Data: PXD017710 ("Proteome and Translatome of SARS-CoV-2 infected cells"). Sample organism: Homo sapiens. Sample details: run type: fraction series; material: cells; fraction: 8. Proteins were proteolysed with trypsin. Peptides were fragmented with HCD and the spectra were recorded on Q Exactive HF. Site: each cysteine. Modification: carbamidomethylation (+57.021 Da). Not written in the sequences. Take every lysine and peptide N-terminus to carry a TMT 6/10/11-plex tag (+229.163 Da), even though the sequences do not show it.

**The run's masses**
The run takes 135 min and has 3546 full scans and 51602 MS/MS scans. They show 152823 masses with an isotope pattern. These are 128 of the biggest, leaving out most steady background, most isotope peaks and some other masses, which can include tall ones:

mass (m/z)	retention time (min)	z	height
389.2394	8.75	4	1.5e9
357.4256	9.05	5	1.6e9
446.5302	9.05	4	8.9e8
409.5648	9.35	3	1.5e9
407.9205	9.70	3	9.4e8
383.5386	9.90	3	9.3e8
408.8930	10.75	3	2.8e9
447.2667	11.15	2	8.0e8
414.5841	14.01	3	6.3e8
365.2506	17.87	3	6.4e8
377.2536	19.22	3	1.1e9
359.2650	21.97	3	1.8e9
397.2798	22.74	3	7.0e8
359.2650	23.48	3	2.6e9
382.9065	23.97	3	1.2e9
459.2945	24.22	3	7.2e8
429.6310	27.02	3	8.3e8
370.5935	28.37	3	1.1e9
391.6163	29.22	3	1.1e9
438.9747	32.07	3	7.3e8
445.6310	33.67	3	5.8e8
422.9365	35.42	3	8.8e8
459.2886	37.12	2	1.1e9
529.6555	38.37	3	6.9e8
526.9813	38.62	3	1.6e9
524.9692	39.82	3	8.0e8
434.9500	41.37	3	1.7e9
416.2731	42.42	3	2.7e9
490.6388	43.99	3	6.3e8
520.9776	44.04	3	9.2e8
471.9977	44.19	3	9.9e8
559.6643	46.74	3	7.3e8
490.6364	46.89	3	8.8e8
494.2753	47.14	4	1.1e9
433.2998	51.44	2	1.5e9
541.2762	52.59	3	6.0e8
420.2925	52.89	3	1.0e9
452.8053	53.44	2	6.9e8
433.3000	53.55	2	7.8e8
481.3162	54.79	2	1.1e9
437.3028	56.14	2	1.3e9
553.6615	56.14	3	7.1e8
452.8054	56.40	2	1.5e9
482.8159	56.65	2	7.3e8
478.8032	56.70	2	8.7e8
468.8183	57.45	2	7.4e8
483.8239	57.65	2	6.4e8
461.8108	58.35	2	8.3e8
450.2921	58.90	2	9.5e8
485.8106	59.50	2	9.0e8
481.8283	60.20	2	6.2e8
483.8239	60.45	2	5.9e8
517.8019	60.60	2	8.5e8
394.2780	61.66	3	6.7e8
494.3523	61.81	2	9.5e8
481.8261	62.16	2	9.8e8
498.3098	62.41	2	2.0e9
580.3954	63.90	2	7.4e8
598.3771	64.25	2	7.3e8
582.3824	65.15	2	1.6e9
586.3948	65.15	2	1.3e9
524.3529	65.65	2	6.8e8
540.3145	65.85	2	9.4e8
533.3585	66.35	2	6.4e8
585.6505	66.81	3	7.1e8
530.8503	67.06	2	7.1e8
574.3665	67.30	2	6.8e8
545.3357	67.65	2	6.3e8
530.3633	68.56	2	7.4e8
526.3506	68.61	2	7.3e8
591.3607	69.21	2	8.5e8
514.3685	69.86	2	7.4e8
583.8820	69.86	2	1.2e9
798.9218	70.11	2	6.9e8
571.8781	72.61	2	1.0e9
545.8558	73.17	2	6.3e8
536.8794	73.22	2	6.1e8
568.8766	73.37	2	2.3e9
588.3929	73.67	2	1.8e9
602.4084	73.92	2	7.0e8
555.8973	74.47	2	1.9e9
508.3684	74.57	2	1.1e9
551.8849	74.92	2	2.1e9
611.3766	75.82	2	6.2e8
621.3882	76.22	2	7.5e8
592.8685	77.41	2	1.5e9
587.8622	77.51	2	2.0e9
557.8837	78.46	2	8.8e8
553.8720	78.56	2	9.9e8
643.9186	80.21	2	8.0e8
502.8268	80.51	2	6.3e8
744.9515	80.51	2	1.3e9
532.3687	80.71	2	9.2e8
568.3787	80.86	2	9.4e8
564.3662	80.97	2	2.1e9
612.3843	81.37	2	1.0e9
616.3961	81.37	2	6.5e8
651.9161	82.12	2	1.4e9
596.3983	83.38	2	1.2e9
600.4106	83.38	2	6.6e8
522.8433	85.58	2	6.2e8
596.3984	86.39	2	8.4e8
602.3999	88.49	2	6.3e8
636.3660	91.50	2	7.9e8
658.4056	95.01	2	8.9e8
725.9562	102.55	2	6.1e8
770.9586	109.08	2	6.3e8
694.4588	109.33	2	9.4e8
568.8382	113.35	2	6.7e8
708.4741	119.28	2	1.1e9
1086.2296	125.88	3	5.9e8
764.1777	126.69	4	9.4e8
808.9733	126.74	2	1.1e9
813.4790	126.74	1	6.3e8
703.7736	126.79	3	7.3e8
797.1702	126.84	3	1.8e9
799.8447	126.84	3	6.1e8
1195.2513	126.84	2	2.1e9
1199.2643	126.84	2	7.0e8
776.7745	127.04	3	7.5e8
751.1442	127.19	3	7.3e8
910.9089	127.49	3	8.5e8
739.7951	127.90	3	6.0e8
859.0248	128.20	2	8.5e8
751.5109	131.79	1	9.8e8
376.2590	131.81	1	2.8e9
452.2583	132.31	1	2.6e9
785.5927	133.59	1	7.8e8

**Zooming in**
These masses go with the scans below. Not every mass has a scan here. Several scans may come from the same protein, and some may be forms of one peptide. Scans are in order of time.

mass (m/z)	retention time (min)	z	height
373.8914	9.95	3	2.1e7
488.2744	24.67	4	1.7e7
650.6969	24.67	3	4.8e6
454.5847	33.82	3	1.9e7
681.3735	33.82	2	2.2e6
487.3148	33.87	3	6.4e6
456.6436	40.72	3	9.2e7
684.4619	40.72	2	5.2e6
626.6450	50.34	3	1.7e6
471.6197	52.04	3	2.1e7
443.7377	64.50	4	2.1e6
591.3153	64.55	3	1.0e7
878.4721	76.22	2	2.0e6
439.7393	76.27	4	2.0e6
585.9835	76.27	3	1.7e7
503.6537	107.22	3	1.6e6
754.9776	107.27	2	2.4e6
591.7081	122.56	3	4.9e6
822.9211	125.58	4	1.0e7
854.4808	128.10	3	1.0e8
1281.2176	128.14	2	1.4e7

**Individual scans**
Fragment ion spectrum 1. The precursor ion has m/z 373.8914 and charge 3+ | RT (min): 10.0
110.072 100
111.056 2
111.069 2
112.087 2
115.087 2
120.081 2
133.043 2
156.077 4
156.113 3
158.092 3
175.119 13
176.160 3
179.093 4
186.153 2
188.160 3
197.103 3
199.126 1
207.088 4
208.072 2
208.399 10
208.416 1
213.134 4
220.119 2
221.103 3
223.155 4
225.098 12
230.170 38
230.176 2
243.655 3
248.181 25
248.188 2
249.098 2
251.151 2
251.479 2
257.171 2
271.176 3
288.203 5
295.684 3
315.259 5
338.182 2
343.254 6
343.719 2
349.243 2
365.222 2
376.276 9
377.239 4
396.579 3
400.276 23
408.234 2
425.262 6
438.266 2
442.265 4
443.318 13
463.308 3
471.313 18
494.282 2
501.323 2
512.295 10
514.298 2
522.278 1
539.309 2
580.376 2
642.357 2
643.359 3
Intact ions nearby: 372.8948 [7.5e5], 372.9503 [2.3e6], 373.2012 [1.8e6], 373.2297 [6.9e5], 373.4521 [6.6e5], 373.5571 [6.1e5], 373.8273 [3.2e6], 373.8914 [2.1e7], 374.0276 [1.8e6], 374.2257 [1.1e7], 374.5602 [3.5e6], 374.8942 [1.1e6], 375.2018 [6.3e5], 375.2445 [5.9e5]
Possible peptides:
1. IGAHSHIR, 99%
Fragment assignments: 110.072 is H immonium; 112.087 is R-NH3 immonium; 158.092 is y1-NH3; 175.119 is y1; 197.103 is internal-HS-CO; 207.088 is internal-HS-H2O; 213.134 is y3 2+; 223.155 is internal-HI-CO; 225.098 is internal-HS; 230.170 is whole tag; 251.151 is internal-HI; 271.176 is y2-NH3; 288.203 is y2; 295.684 is b4-H2O 2+; 315.259 is a1; 338.182 is internal-SHI; 343.254 is b1; 400.276 is b2; 408.234 is y3-NH3; 425.262 is y3; 443.318 is a3; 471.313 is b3; 494.282 is y4-H2O; 512.295 is y4

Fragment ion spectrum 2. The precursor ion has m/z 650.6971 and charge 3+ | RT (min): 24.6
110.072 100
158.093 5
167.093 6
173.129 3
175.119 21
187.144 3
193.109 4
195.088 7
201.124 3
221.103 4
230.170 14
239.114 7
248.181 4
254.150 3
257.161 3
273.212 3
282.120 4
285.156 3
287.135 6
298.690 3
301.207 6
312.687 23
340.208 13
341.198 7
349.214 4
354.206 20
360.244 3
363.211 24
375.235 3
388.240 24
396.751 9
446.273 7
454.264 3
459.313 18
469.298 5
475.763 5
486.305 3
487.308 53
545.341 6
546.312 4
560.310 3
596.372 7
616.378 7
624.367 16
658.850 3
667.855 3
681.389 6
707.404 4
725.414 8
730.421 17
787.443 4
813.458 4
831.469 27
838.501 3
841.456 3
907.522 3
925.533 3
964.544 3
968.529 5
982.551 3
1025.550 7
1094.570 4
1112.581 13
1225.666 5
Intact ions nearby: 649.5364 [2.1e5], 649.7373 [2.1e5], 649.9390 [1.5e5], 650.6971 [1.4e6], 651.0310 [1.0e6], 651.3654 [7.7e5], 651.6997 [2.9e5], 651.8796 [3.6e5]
Possible peptides:
1. ASVHTLSGHTNAVATVR, 99%
Fragment assignments: 110.072 is H immonium; 158.093 is y1-NH3; 167.093 is internal-GH-CO; 173.129 is internal-LS-CO; 175.119 is y1; 195.088 is internal-GH; 201.124 is internal-LS; 221.103 is internal-HT-H2O; 230.170 is whole tag; 239.114 is internal-HT; 257.161 is y2-NH3; 273.212 is a1; 282.120 is internal-SGH; 285.156 is internal-NAV; 287.135 is internal-TNA; 301.207 is b1; 312.687 is b4 2+; 354.206 is b5-H2O 2+; 360.244 is a2; 363.211 is b5 2+; 375.235 is y3; 388.240 is b2; 446.273 is y4; 454.264 is b7-H2O 2+; 459.313 is a3; 469.298 is b3-H2O; 475.763 is y9-H2O 2+; 487.308 is b3; 545.341 is y5; 560.310 is b9 2+; 596.372 is a4; 616.378 is y6; 624.367 is b4; 658.850 is b11-H2O 2+; 667.855 is b11 2+; 707.404 is b5-H2O; 725.414 is b5; 730.421 is y7; 813.458 is y8-H2O; 831.469 is y8; 838.501 is b6; 907.522 is b7-H2O; 925.533 is b7; 964.544 is b8-H2O; 968.529 is y9; 982.551 is b8; 1025.550 is y10; 1094.570 is y11-H2O; 1112.581 is y11; 1225.666 is y12

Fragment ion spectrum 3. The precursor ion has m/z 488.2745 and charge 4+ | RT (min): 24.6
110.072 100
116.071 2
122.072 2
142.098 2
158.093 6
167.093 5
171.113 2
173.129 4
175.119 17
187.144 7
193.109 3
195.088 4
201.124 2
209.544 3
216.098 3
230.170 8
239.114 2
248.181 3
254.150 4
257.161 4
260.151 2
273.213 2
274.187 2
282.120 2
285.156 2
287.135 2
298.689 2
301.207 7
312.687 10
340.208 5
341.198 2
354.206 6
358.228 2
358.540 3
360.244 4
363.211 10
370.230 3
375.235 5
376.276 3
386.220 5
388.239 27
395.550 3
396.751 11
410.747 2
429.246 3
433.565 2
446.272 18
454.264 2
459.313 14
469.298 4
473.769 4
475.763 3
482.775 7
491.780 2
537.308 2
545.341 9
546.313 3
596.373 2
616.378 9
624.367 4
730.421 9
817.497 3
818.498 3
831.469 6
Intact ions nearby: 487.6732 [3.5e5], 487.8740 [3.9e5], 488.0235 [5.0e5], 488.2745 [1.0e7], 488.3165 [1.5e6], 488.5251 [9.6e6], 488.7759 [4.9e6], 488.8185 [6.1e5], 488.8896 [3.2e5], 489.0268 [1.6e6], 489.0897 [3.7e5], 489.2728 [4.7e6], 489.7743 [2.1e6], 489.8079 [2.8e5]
The same neutral mass as scan 2, in a different charge state and at about the same time. Recurring here: that scan's b5 2+, y1, y3, y4, y5, y6, y7 and y8.
Possible peptides:
1. ASVHTLSGHTNAVATVR, 99%
Fragment assignments: 110.072 is H immonium; 158.093 is y1-NH3; 167.093 is internal-GH-CO; 171.113 is internal-AV; 173.129 is internal-LS-CO; 175.119 is y1; 195.088 is internal-GH; 201.124 is internal-LS; 216.098 is internal-TN; 230.170 is whole tag; 239.114 is internal-HT; 257.161 is y2-NH3; 273.213 is a1; 274.187 is y2; 282.120 is internal-SGH; 285.156 is internal-NAV; 287.135 is internal-TNA; 301.207 is b1; 312.687 is b4 2+; 354.206 is b5-H2O 2+; 360.244 is a2; 363.211 is b5 2+; 370.230 is b2-H2O; 375.235 is y3; 388.239 is b2; 410.747 is b6-H2O 2+; 429.246 is y4-NH3; 446.272 is y4; 454.264 is b7-H2O 2+; 459.313 is a3; 469.298 is b3-H2O; 475.763 is y9-H2O 2+; 482.775 is b8-H2O 2+; 491.780 is b8 2+; 545.341 is y5; 596.373 is a4; 616.378 is y6; 624.367 is b4; 730.421 is y7; 831.469 is y8

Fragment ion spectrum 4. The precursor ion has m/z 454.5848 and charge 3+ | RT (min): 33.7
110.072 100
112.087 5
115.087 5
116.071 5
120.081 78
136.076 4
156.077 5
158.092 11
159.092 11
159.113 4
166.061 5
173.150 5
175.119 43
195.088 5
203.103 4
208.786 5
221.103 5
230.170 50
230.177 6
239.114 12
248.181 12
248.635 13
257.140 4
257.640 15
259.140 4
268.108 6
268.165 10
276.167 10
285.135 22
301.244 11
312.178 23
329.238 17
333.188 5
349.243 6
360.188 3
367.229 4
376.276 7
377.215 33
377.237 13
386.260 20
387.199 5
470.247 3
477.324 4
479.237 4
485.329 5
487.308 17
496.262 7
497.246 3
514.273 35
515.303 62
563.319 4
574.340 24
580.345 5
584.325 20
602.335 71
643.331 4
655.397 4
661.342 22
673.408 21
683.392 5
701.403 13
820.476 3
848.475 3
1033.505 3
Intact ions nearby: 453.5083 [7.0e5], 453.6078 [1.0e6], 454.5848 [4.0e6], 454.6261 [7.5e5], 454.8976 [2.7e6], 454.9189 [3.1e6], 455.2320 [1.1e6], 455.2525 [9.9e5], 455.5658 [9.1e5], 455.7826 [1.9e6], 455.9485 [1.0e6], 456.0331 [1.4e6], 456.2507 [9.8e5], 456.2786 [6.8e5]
Possible peptides:
1. VGESVFHTTR, 99%
Fragment assignments: 110.072 is H immonium; 112.087 is R-NH3 immonium; 120.081 is F immonium; 158.092 is y1-NH3; 175.119 is y1; 203.103 is internal-TT; 221.103 is internal-HT-H2O; 230.170 is whole tag; 239.114 is internal-HT; 248.635 is y4-H2O 2+; 257.140 is internal-FH-CO; 257.640 is y4 2+; 259.140 is y2-NH3; 276.167 is y2; 285.135 is internal-FH; 301.244 is a1; 329.238 is b1; 360.188 is y3-NH3; 377.215 is y3; 386.260 is b2; 487.308 is a3; 496.262 is y4-H2O; 497.246 is y4-NH3; 514.273 is y4; 515.303 is b3; 574.340 is a4; 584.325 is b4-H2O; 602.335 is b4; 643.331 is y5-H2O; 661.342 is y5; 673.408 is a5; 683.392 is b5-H2O; 701.403 is b5; 820.476 is a6; 848.475 is b6; 1033.505 is y9

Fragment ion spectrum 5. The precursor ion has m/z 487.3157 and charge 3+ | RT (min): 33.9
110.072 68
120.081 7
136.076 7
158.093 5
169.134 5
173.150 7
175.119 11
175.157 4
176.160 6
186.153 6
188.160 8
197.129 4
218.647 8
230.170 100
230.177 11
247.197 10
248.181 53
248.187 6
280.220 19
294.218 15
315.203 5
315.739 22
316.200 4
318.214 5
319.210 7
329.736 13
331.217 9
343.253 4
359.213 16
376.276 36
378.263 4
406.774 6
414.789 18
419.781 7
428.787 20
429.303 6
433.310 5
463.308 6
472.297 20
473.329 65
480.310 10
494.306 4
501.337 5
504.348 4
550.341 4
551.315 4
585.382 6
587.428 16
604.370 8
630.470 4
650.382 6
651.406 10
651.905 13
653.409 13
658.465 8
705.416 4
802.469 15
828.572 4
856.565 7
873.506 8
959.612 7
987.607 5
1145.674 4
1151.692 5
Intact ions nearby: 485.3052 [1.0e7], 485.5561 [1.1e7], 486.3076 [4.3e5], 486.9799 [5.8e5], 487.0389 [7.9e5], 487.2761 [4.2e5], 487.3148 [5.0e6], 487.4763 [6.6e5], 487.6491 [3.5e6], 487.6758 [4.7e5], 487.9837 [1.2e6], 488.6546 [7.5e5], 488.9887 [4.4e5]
Possible peptides:
1. KAPTMPK, 99%
Fragment assignments: 230.170 is whole tag; 294.218 is b1 2+; 329.736 is b2 2+; 376.276 is y1; 378.263 is b3 2+; 419.781 is b4-H2O 2+; 428.787 is b4 2+; 473.329 is y2; 494.306 is b5 2+; 587.428 is b1; 604.370 is y3; 630.470 is a2; 658.465 is b2; 705.416 is y4; 802.469 is y5; 828.572 is a4; 856.565 is b4; 873.506 is y6; 959.612 is a5; 987.607 is b5

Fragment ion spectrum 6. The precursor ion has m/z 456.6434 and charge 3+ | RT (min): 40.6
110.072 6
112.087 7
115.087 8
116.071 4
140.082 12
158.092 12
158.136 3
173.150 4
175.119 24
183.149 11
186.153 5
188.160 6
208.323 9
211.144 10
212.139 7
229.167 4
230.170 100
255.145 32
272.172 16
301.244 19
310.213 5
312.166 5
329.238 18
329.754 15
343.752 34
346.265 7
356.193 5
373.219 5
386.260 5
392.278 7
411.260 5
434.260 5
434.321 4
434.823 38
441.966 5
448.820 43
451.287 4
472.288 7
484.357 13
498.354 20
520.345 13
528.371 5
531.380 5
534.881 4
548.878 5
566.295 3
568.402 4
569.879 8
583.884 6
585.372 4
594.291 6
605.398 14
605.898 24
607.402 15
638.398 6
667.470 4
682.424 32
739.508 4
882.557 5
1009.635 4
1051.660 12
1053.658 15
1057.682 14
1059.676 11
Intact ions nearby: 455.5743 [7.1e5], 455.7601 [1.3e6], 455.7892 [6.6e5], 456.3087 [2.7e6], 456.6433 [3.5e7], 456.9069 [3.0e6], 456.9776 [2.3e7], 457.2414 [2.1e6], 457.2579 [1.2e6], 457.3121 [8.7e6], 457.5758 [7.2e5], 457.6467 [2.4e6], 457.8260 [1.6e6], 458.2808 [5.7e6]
Possible peptides:
1. VKPIVTPR, 99%
Fragment assignments: 112.087 is R-NH3 immonium; 158.092 is y1-NH3; 175.119 is y1; 230.170 is whole tag; 255.145 is y2-NH3; 272.172 is y2; 301.244 is a1; 310.213 is internal-PIV; 329.238 is b1; 343.752 is b2 2+; 356.193 is y3-NH3; 373.219 is y3; 392.278 is b3 2+; 411.260 is internal-PIVT; 448.820 is b4 2+; 472.288 is y4; 498.354 is b5 2+; 520.345 is y7 2+; 548.878 is b6 2+; 568.402 is internal-KPI; 585.372 is y5; 667.470 is internal-KPIV; 682.424 is y6

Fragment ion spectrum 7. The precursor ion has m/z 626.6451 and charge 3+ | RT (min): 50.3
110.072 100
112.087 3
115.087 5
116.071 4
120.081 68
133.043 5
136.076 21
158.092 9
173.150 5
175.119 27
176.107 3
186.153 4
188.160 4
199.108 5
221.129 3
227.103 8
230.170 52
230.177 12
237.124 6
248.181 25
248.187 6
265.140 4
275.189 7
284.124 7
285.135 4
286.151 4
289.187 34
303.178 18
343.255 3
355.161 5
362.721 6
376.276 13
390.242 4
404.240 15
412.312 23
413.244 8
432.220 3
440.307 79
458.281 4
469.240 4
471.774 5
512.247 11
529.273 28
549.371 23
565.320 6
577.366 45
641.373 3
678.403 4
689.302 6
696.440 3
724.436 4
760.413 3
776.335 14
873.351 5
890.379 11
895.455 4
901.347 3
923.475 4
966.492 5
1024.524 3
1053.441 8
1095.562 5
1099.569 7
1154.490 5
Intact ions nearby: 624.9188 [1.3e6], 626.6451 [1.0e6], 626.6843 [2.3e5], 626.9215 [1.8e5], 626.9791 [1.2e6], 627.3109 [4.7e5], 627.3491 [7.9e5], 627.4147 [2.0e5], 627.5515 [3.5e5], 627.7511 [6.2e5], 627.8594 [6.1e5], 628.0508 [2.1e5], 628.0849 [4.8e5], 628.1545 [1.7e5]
Possible peptides:
1. PLHFTYNSCPEGAR, 99%
Fragment assignments: 110.072 is H immonium; 112.087 is R-NH3 immonium; 120.081 is F immonium; 133.043 is C(cam) immonium; 136.076 is Y immonium; 158.092 is y1-NH3; 175.119 is y1; 199.108 is internal-PE-CO; 227.103 is internal-PE; 230.170 is whole tag; 265.140 is y5 2+; 284.124 is internal-PEG; 285.135 is internal-HF; 286.151 is y3-NH3; 289.187 is b3 2+; 303.178 is y3; 355.161 is internal-PEGA; 362.721 is b4 2+; 404.240 is b5-H2O 2+; 412.312 is a2; 413.244 is b5 2+; 432.220 is y4; 440.307 is b2; 512.247 is y5-NH3; 529.273 is y5; 549.371 is a3; 577.366 is b3; 689.302 is y6; 696.440 is a4; 724.436 is b4; 776.335 is y7; 873.351 is y8-NH3; 890.379 is y8; 1053.441 is y9; 1154.490 is y10

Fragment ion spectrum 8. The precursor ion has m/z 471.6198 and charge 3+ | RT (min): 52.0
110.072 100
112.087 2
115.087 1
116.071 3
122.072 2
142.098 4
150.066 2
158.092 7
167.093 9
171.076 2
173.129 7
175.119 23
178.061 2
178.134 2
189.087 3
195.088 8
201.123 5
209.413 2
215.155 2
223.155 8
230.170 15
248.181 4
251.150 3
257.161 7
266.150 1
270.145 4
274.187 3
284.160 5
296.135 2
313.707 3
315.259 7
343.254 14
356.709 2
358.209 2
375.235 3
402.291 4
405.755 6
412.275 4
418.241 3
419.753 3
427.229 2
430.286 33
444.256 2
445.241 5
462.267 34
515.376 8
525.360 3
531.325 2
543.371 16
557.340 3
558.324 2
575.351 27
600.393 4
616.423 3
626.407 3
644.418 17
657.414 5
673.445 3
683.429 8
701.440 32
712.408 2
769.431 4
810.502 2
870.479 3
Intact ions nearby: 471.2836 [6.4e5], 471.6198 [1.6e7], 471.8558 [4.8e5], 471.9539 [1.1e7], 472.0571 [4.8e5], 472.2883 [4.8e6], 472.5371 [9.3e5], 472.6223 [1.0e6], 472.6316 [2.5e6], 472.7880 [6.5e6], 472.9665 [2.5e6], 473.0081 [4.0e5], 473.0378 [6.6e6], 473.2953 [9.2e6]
Possible peptides:
1. LSLTGHISTVR, 99%
Fragment assignments: 110.072 is H immonium; 112.087 is R-NH3 immonium; 158.092 is y1-NH3; 167.093 is internal-GH-CO; 171.076 is internal-ST-H2O; 173.129 is internal-SL-CO; 175.119 is y1; 189.087 is internal-ST; 195.088 is internal-GH; 201.123 is internal-SL; 223.155 is internal-HI-CO; 230.170 is whole tag; 251.150 is internal-HI; 257.161 is y2-NH3; 274.187 is y2; 296.135 is internal-TGH; 315.259 is a1; 343.254 is b1; 356.709 is y6 2+; 358.209 is y3-NH3; 375.235 is y3; 402.291 is a2; 412.275 is b2-H2O; 419.753 is b6 2+; 427.229 is y8-NH3 2+; 430.286 is b2; 444.256 is y4-H2O; 445.241 is y4-NH3; 462.267 is y4; 515.376 is a3; 525.360 is b3-H2O; 543.371 is b3; 557.340 is y5-H2O; 558.324 is y5-NH3; 575.351 is y5; 616.423 is a4; 626.407 is b4-H2O; 644.418 is b4; 673.445 is a5; 683.429 is b5-H2O; 701.440 is b5; 712.408 is y6; 769.431 is y7; 870.479 is y8

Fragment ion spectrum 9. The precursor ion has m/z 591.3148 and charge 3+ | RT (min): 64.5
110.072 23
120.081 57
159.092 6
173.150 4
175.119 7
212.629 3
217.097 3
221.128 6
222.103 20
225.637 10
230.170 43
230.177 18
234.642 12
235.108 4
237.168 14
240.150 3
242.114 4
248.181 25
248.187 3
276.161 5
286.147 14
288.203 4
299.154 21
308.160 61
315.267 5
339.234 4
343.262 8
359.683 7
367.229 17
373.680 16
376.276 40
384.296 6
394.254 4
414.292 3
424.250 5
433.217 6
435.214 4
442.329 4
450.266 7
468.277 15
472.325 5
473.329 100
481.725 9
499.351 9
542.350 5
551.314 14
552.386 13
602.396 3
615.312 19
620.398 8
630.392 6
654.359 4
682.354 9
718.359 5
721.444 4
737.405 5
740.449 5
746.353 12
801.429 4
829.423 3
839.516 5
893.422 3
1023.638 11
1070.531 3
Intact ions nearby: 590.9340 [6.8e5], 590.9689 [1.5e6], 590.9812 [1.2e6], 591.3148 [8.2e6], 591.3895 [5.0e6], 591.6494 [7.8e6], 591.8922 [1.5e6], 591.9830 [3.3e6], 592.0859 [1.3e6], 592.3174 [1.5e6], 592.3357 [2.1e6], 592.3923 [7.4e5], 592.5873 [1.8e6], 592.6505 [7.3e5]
Possible peptides:
1. HTM(+15.99)MFSATFPK, 99%
Fragment assignments: 110.072 is H immonium; 120.081 is F immonium; 217.097 is internal-FS-H2O; 225.637 is b2-H2O 2+; 230.170 is whole tag; 234.642 is b2 2+; 235.108 is internal-FS; 237.168 is y2 2+; 299.154 is b3-H2O 2+; 308.160 is b3 2+; 339.234 is a1; 367.229 is b1; 373.680 is b4 2+; 376.276 is y1; 450.266 is b2-H2O; 468.277 is b2; 473.329 is y2; 481.725 is b6-H2O 2+; 551.314 is b3-CH4SO; 615.312 is b3; 620.398 is y3; 682.354 is b4-CH4SO; 718.359 is a4; 721.444 is y4; 746.353 is b4; 829.423 is b5-CH4SO; 893.422 is b5

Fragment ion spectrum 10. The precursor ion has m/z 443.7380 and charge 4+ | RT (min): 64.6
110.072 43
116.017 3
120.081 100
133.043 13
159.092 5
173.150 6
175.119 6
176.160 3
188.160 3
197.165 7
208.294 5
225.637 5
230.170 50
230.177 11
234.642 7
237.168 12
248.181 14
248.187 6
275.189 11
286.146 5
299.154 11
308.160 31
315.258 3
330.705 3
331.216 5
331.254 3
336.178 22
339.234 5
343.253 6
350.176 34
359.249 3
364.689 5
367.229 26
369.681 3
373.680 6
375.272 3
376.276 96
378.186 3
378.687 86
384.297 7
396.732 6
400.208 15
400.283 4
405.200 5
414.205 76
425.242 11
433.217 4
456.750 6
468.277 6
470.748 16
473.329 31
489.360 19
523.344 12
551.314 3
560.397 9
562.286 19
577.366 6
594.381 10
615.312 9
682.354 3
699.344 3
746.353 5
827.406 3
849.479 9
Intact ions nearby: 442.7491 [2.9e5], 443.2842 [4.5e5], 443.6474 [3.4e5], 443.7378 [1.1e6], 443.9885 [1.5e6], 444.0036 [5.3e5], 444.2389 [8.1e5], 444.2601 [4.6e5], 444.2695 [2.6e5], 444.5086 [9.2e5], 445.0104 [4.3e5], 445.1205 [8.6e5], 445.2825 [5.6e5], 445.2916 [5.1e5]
The same neutral mass as scan 9, at another charge and at about the same time. The peaks in common include that scan's b2 2+, b3, b3 2+, b4, b4 2+, y1, y2 and y2 2+.
Possible peptides:
1. HTM(+15.99)MFSATFPK, 98%
Fragment assignments: 110.072 is H immonium; 120.081 is F immonium; 225.637 is b2-H2O 2+; 230.170 is whole tag; 234.642 is b2 2+; 237.168 is y2 2+; 299.154 is b3-H2O 2+; 308.160 is b3 2+; 339.234 is a1; 359.249 is y1-NH3; 367.229 is b1; 373.680 is b4 2+; 376.276 is y1; 468.277 is b2; 473.329 is y2; 551.314 is b3-CH4SO; 615.312 is b3; 682.354 is b4-CH4SO; 746.353 is b4

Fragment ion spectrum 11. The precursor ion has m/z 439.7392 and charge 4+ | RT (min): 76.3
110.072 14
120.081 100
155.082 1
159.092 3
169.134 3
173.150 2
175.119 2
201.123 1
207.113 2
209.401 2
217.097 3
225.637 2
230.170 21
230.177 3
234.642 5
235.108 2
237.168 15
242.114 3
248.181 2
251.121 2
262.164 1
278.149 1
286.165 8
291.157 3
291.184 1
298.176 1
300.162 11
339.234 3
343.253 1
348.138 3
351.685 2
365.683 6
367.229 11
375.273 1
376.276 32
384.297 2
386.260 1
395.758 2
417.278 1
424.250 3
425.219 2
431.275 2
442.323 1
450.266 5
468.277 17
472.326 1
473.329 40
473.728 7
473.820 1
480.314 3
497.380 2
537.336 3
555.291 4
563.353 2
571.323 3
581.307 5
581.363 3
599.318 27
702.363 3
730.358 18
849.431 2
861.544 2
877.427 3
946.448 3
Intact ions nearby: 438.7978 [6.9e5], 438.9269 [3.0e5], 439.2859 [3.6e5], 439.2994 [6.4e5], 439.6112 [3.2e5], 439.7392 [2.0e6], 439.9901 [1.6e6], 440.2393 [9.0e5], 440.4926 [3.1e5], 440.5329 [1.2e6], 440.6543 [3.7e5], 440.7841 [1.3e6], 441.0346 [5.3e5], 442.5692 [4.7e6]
Against scan 9, this peptide measures about 15.99 Da lighter. The peaks in common include scan 9's b1, b2, b2 2+, y1, y2 and y2 2+. Shifted by that mass, divided by the ion's charge: scan 9's b3 to 599.318, b3 2+ to 300.162, b4 to 730.358, b4 2+ to 365.683, b5 to 877.427.
Possible peptides:
1. HTMMFSATFPK, 99%
Fragment assignments: 110.072 is H immonium; 120.081 is F immonium; 207.113 is internal-FS-CO; 217.097 is internal-FS-H2O; 225.637 is b2-H2O 2+; 230.170 is whole tag; 234.642 is b2 2+; 235.108 is internal-FS; 237.168 is y2 2+; 291.157 is b3-H2O 2+; 300.162 is b3 2+; 339.234 is a1; 365.683 is b4 2+; 367.229 is b1; 376.276 is y1; 450.266 is b2-H2O; 468.277 is b2; 473.329 is y2; 473.728 is b6-H2O 2+; 571.323 is a3; 581.307 is b3-H2O; 599.318 is b3; 702.363 is a4; 730.358 is b4; 849.431 is a5; 877.427 is b5; 946.448 is b6-H2O

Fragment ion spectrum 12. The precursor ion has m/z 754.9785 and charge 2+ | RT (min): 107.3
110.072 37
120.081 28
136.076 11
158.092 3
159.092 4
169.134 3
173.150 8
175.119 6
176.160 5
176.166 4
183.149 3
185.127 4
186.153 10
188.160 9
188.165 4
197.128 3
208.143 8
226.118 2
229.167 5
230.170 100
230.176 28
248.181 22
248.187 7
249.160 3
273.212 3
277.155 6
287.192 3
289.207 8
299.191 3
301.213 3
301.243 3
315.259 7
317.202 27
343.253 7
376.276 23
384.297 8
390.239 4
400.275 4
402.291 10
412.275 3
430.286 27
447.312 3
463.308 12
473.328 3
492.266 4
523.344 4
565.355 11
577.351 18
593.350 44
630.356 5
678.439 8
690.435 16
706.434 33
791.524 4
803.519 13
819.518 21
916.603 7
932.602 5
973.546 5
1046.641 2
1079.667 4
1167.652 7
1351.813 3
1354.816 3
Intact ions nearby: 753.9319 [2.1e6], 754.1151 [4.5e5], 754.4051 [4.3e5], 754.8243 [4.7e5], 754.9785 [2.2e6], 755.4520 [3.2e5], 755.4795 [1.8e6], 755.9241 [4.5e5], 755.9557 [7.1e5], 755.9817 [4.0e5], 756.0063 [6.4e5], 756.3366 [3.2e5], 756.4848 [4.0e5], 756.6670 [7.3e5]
Possible peptides:
1. SLYLLINSK, 99%
Fragment assignments: 136.076 is Y immonium; 230.170 is whole tag; 249.160 is internal-LY-CO; 277.155 is internal-LY; 289.207 is a1; 317.202 is b1; 376.276 is y1; 390.239 is internal-LYL; 402.291 is a2; 412.275 is b2-H2O; 430.286 is b2; 463.308 is y2; 565.355 is a3; 577.351 is y3; 593.350 is b3; 678.439 is a4; 690.435 is y4; 706.434 is b4; 791.524 is a5; 803.519 is y5; 819.518 is b5; 916.603 is y6; 932.602 is b6; 1046.641 is b7; 1079.667 is y7

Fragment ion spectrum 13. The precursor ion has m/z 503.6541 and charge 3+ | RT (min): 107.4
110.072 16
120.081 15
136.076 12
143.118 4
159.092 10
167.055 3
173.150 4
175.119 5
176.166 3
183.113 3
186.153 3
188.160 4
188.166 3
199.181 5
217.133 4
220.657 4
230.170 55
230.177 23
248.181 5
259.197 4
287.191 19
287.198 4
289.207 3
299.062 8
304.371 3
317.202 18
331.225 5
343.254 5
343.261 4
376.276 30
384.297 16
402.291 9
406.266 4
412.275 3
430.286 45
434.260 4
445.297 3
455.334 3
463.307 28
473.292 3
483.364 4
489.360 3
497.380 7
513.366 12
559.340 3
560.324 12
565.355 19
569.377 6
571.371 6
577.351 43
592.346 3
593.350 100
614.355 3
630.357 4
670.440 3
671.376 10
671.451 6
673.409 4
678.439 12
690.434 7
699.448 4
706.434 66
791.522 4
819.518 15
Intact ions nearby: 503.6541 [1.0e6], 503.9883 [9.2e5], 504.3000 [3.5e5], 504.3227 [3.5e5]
The same neutral mass as scan 12, in a different charge state and at about the same time. Shared peaks include that scan's b2, b3, b4, b5, y1, y2, y3 and y4.
Possible peptides:
1. SLYLLINSK, 99%
Fragment assignments: 136.076 is Y immonium; 230.170 is whole tag; 289.207 is a1; 317.202 is b1; 376.276 is y1; 402.291 is a2; 412.275 is b2-H2O; 430.286 is b2; 445.297 is y2-H2O; 463.307 is y2; 559.340 is y3-H2O; 560.324 is y3-NH3; 565.355 is a3; 577.351 is y3; 593.350 is b3; 673.409 is y4-NH3; 678.439 is a4; 690.434 is y4; 706.434 is b4; 791.522 is a5; 819.518 is b5

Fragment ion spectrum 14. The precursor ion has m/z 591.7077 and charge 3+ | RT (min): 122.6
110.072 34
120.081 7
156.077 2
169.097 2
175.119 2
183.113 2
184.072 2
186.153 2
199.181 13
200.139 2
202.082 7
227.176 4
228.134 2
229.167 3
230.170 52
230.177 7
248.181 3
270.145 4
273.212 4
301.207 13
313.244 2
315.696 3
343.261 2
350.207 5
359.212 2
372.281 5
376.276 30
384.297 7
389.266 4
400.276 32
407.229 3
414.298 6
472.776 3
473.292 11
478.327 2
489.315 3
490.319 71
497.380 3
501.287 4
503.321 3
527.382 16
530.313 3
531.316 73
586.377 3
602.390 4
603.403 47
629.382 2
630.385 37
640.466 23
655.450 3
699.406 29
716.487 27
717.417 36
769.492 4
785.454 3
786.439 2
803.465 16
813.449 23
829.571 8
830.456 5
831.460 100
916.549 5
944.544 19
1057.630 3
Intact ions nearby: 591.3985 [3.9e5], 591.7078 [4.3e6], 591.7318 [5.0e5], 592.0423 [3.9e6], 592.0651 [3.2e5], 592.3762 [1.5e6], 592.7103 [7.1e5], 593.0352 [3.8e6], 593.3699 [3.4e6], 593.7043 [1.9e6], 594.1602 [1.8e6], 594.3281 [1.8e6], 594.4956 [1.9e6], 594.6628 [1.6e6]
Possible peptides:
1. AVMVSNILLINK, 99%
Fragment assignments: 184.072 is internal-SN-H2O; 199.181 is internal-IL-CO; 200.139 is internal-NI-CO; 202.082 is internal-SN; 227.176 is internal-IL; 228.134 is internal-NI; 230.170 is whole tag; 273.212 is a1; 301.207 is b1; 372.281 is a2; 376.276 is y1; 400.276 is b2; 473.292 is y2-NH3; 490.319 is y2; 503.321 is a3; 531.316 is b3; 586.377 is y3-NH3; 602.390 is a4; 603.403 is y3; 630.385 is b4; 699.406 is b5-H2O; 716.487 is y4; 717.417 is b5; 803.465 is a6; 813.449 is b6-H2O; 829.571 is y5; 831.460 is b6; 916.549 is a7; 944.544 is b7; 1057.630 is b8

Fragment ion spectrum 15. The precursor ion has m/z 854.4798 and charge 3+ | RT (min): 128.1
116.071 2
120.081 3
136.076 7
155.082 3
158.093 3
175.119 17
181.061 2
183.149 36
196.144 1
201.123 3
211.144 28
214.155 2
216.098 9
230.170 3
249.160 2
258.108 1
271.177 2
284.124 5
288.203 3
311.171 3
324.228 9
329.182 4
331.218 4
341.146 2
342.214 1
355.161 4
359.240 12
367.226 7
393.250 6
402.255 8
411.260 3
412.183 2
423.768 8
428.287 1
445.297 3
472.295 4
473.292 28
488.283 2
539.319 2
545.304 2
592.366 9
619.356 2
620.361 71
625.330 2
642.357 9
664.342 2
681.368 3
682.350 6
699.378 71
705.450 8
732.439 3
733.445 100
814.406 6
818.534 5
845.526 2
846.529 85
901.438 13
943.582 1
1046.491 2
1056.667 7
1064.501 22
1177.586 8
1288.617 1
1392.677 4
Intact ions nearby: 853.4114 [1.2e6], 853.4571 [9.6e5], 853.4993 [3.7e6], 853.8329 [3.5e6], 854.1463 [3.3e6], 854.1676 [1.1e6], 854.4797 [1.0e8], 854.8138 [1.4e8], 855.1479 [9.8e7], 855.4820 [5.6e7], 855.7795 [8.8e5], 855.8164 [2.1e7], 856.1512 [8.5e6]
Possible peptides:
1. TAAFLLPILSQIYSDGPGEALR, 99%
Fragment assignments: 120.081 is F immonium; 136.076 is Y immonium; 155.082 is internal-GP; 158.093 is y1-NH3; 175.119 is y1; 183.149 is internal-LP-CO; 201.123 is internal-LS; 211.144 is internal-LP; 216.098 is internal-SQ; 230.170 is whole tag; 258.108 is internal-GEA; 271.177 is y2-NH3; 284.124 is internal-PGE; 288.203 is y2; 311.171 is internal-LSQ-H2O; 324.228 is internal-LLP; 329.182 is internal-LSQ; 331.218 is b1; 341.146 is internal-GPGE; 342.214 is y3-NH3; 355.161 is internal-PGEA; 359.240 is y3; 402.255 is b2; 411.260 is internal-PILS; 445.297 is a3; 473.292 is b3; 488.283 is y4; 539.319 is internal-PILSQ; 545.304 is y5; 592.366 is a4; 620.361 is b4; 625.330 is y6-NH3; 642.357 is y6; 681.368 is y7-H2O; 682.350 is y7-NH3; 699.378 is y7; 705.450 is a5; 733.445 is b5; 814.406 is y8; 818.534 is a6; 846.529 is b6; 901.438 is y9; 943.582 is b7; 1046.491 is y10-H2O; 1056.667 is b8; 1064.501 is y10; 1177.586 is y11; 1288.617 is y12-NH3; 1392.677 is y13

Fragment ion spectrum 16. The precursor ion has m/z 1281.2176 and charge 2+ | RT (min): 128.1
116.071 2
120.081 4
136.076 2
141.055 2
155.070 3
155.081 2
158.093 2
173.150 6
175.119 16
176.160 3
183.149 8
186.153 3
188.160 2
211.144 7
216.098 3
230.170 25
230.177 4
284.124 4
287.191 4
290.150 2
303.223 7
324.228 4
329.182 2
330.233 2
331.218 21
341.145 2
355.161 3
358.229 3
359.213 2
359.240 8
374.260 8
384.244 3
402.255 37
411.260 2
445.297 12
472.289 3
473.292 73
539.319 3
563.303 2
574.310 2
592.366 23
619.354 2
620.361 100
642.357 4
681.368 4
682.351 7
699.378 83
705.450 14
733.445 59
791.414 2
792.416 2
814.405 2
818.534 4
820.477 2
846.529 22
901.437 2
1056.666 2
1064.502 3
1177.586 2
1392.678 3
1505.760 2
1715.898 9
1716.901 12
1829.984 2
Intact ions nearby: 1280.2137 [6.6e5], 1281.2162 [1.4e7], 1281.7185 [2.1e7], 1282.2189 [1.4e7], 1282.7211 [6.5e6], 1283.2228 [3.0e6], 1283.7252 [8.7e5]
Same neutral mass as scan 15, in a different charge state and at about the same time. Recurring here: that scan's y3, y6, y7, y8, y9, y10, y11 and y13.
Possible peptides:
1. TAAFLLPILSQIYSDGPGEALR, 99%
Fragment assignments: 120.081 is F immonium; 136.076 is Y immonium; 155.081 is internal-GP; 158.093 is y1-NH3; 175.119 is y1; 183.149 is internal-LP-CO; 211.144 is internal-LP; 216.098 is internal-SQ; 230.170 is whole tag; 284.124 is internal-PGE; 290.150 is internal-AAF; 303.223 is a1; 324.228 is internal-LLP; 329.182 is internal-LSQ; 331.218 is b1; 341.145 is internal-GPGE; 355.161 is internal-PGEA; 359.240 is y3; 374.260 is a2; 384.244 is b2-H2O; 402.255 is b2; 411.260 is internal-PILS; 445.297 is a3; 473.292 is b3; 539.319 is internal-PILSQ; 592.366 is a4; 620.361 is b4; 642.357 is y6; 681.368 is y7-H2O; 682.351 is y7-NH3; 699.378 is y7; 705.450 is a5; 733.445 is b5; 814.405 is y8; 818.534 is a6; 846.529 is b6; 901.437 is y9; 1056.666 is b8; 1064.502 is y10; 1177.586 is y11; 1392.678 is y13; 1505.760 is y14; 1715.898 is y16; 1716.901 is y16 13C

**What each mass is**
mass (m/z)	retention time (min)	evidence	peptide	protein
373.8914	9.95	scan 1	IGAHSHIR	RUVBL2
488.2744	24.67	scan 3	ASVHTLSGHTNAVATVR	PLRG1
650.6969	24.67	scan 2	ASVHTLSGHTNAVATVR	PLRG1
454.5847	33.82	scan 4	VGESVFHTTR	NDUFA13
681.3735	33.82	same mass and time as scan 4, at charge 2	VGESVFHTTR	NDUFA13
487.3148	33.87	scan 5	KAPTMPK	PLRG1
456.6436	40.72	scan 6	VKPIVTPR	GDA
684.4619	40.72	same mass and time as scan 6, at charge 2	VKPIVTPR	GDA
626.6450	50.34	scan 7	PLHFTYNSCPEGAR	UBE3C
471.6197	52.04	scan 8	LSLTGHISTVR	PLRG1
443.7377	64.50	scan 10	HTM(+15.99)MFSATFPK	DDX3X (or a close relative)
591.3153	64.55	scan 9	HTM(+15.99)MFSATFPK	DDX3X (or a close relative)
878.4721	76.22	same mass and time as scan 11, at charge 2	HTMMFSATFPK	DDX3X (or a close relative)
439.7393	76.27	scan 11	HTMMFSATFPK	DDX3X (or a close relative)
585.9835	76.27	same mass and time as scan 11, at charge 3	HTMMFSATFPK	DDX3X (or a close relative)
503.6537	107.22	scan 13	SLYLLINSK	UBE3C
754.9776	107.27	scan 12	SLYLLINSK	UBE3C
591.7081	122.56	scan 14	AVMVSNILLINK	GDA
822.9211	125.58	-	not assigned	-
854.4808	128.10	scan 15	TAAFLLPILSQIYSDGPGEALR	DDX3X
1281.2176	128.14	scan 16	TAAFLLPILSQIYSDGPGEALR	DDX3X

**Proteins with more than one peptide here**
- Scans 2, 3, 5 and 8: 3 peptides of Pleiotropic regulator 1 (PLRG1, O43660). These scans cover residues 181-187, 240-250 and 321-337 of its 514 residues.
- Scans 6 and 14: 2 peptides of Guanine deaminase (GDA, Q9Y2T3). These scans cover residues 206-213 and 346-357 of its 454 residues.
- Scans 7, 12 and 13: 2 peptides of Ubiquitin-protein ligase E3C (UBE3C, Q15386). These scans cover residues 210-218 and 244-257 of its 1083 residues.
- Scans 9, 10, 11, 15 and 16: 2 peptides of ATP-dependent RNA helicase DDX3X (DDX3X, O00571). These scans cover residues 231-252 and 377-387 of its 662 residues. 1 of the peptides could also come from a close relative.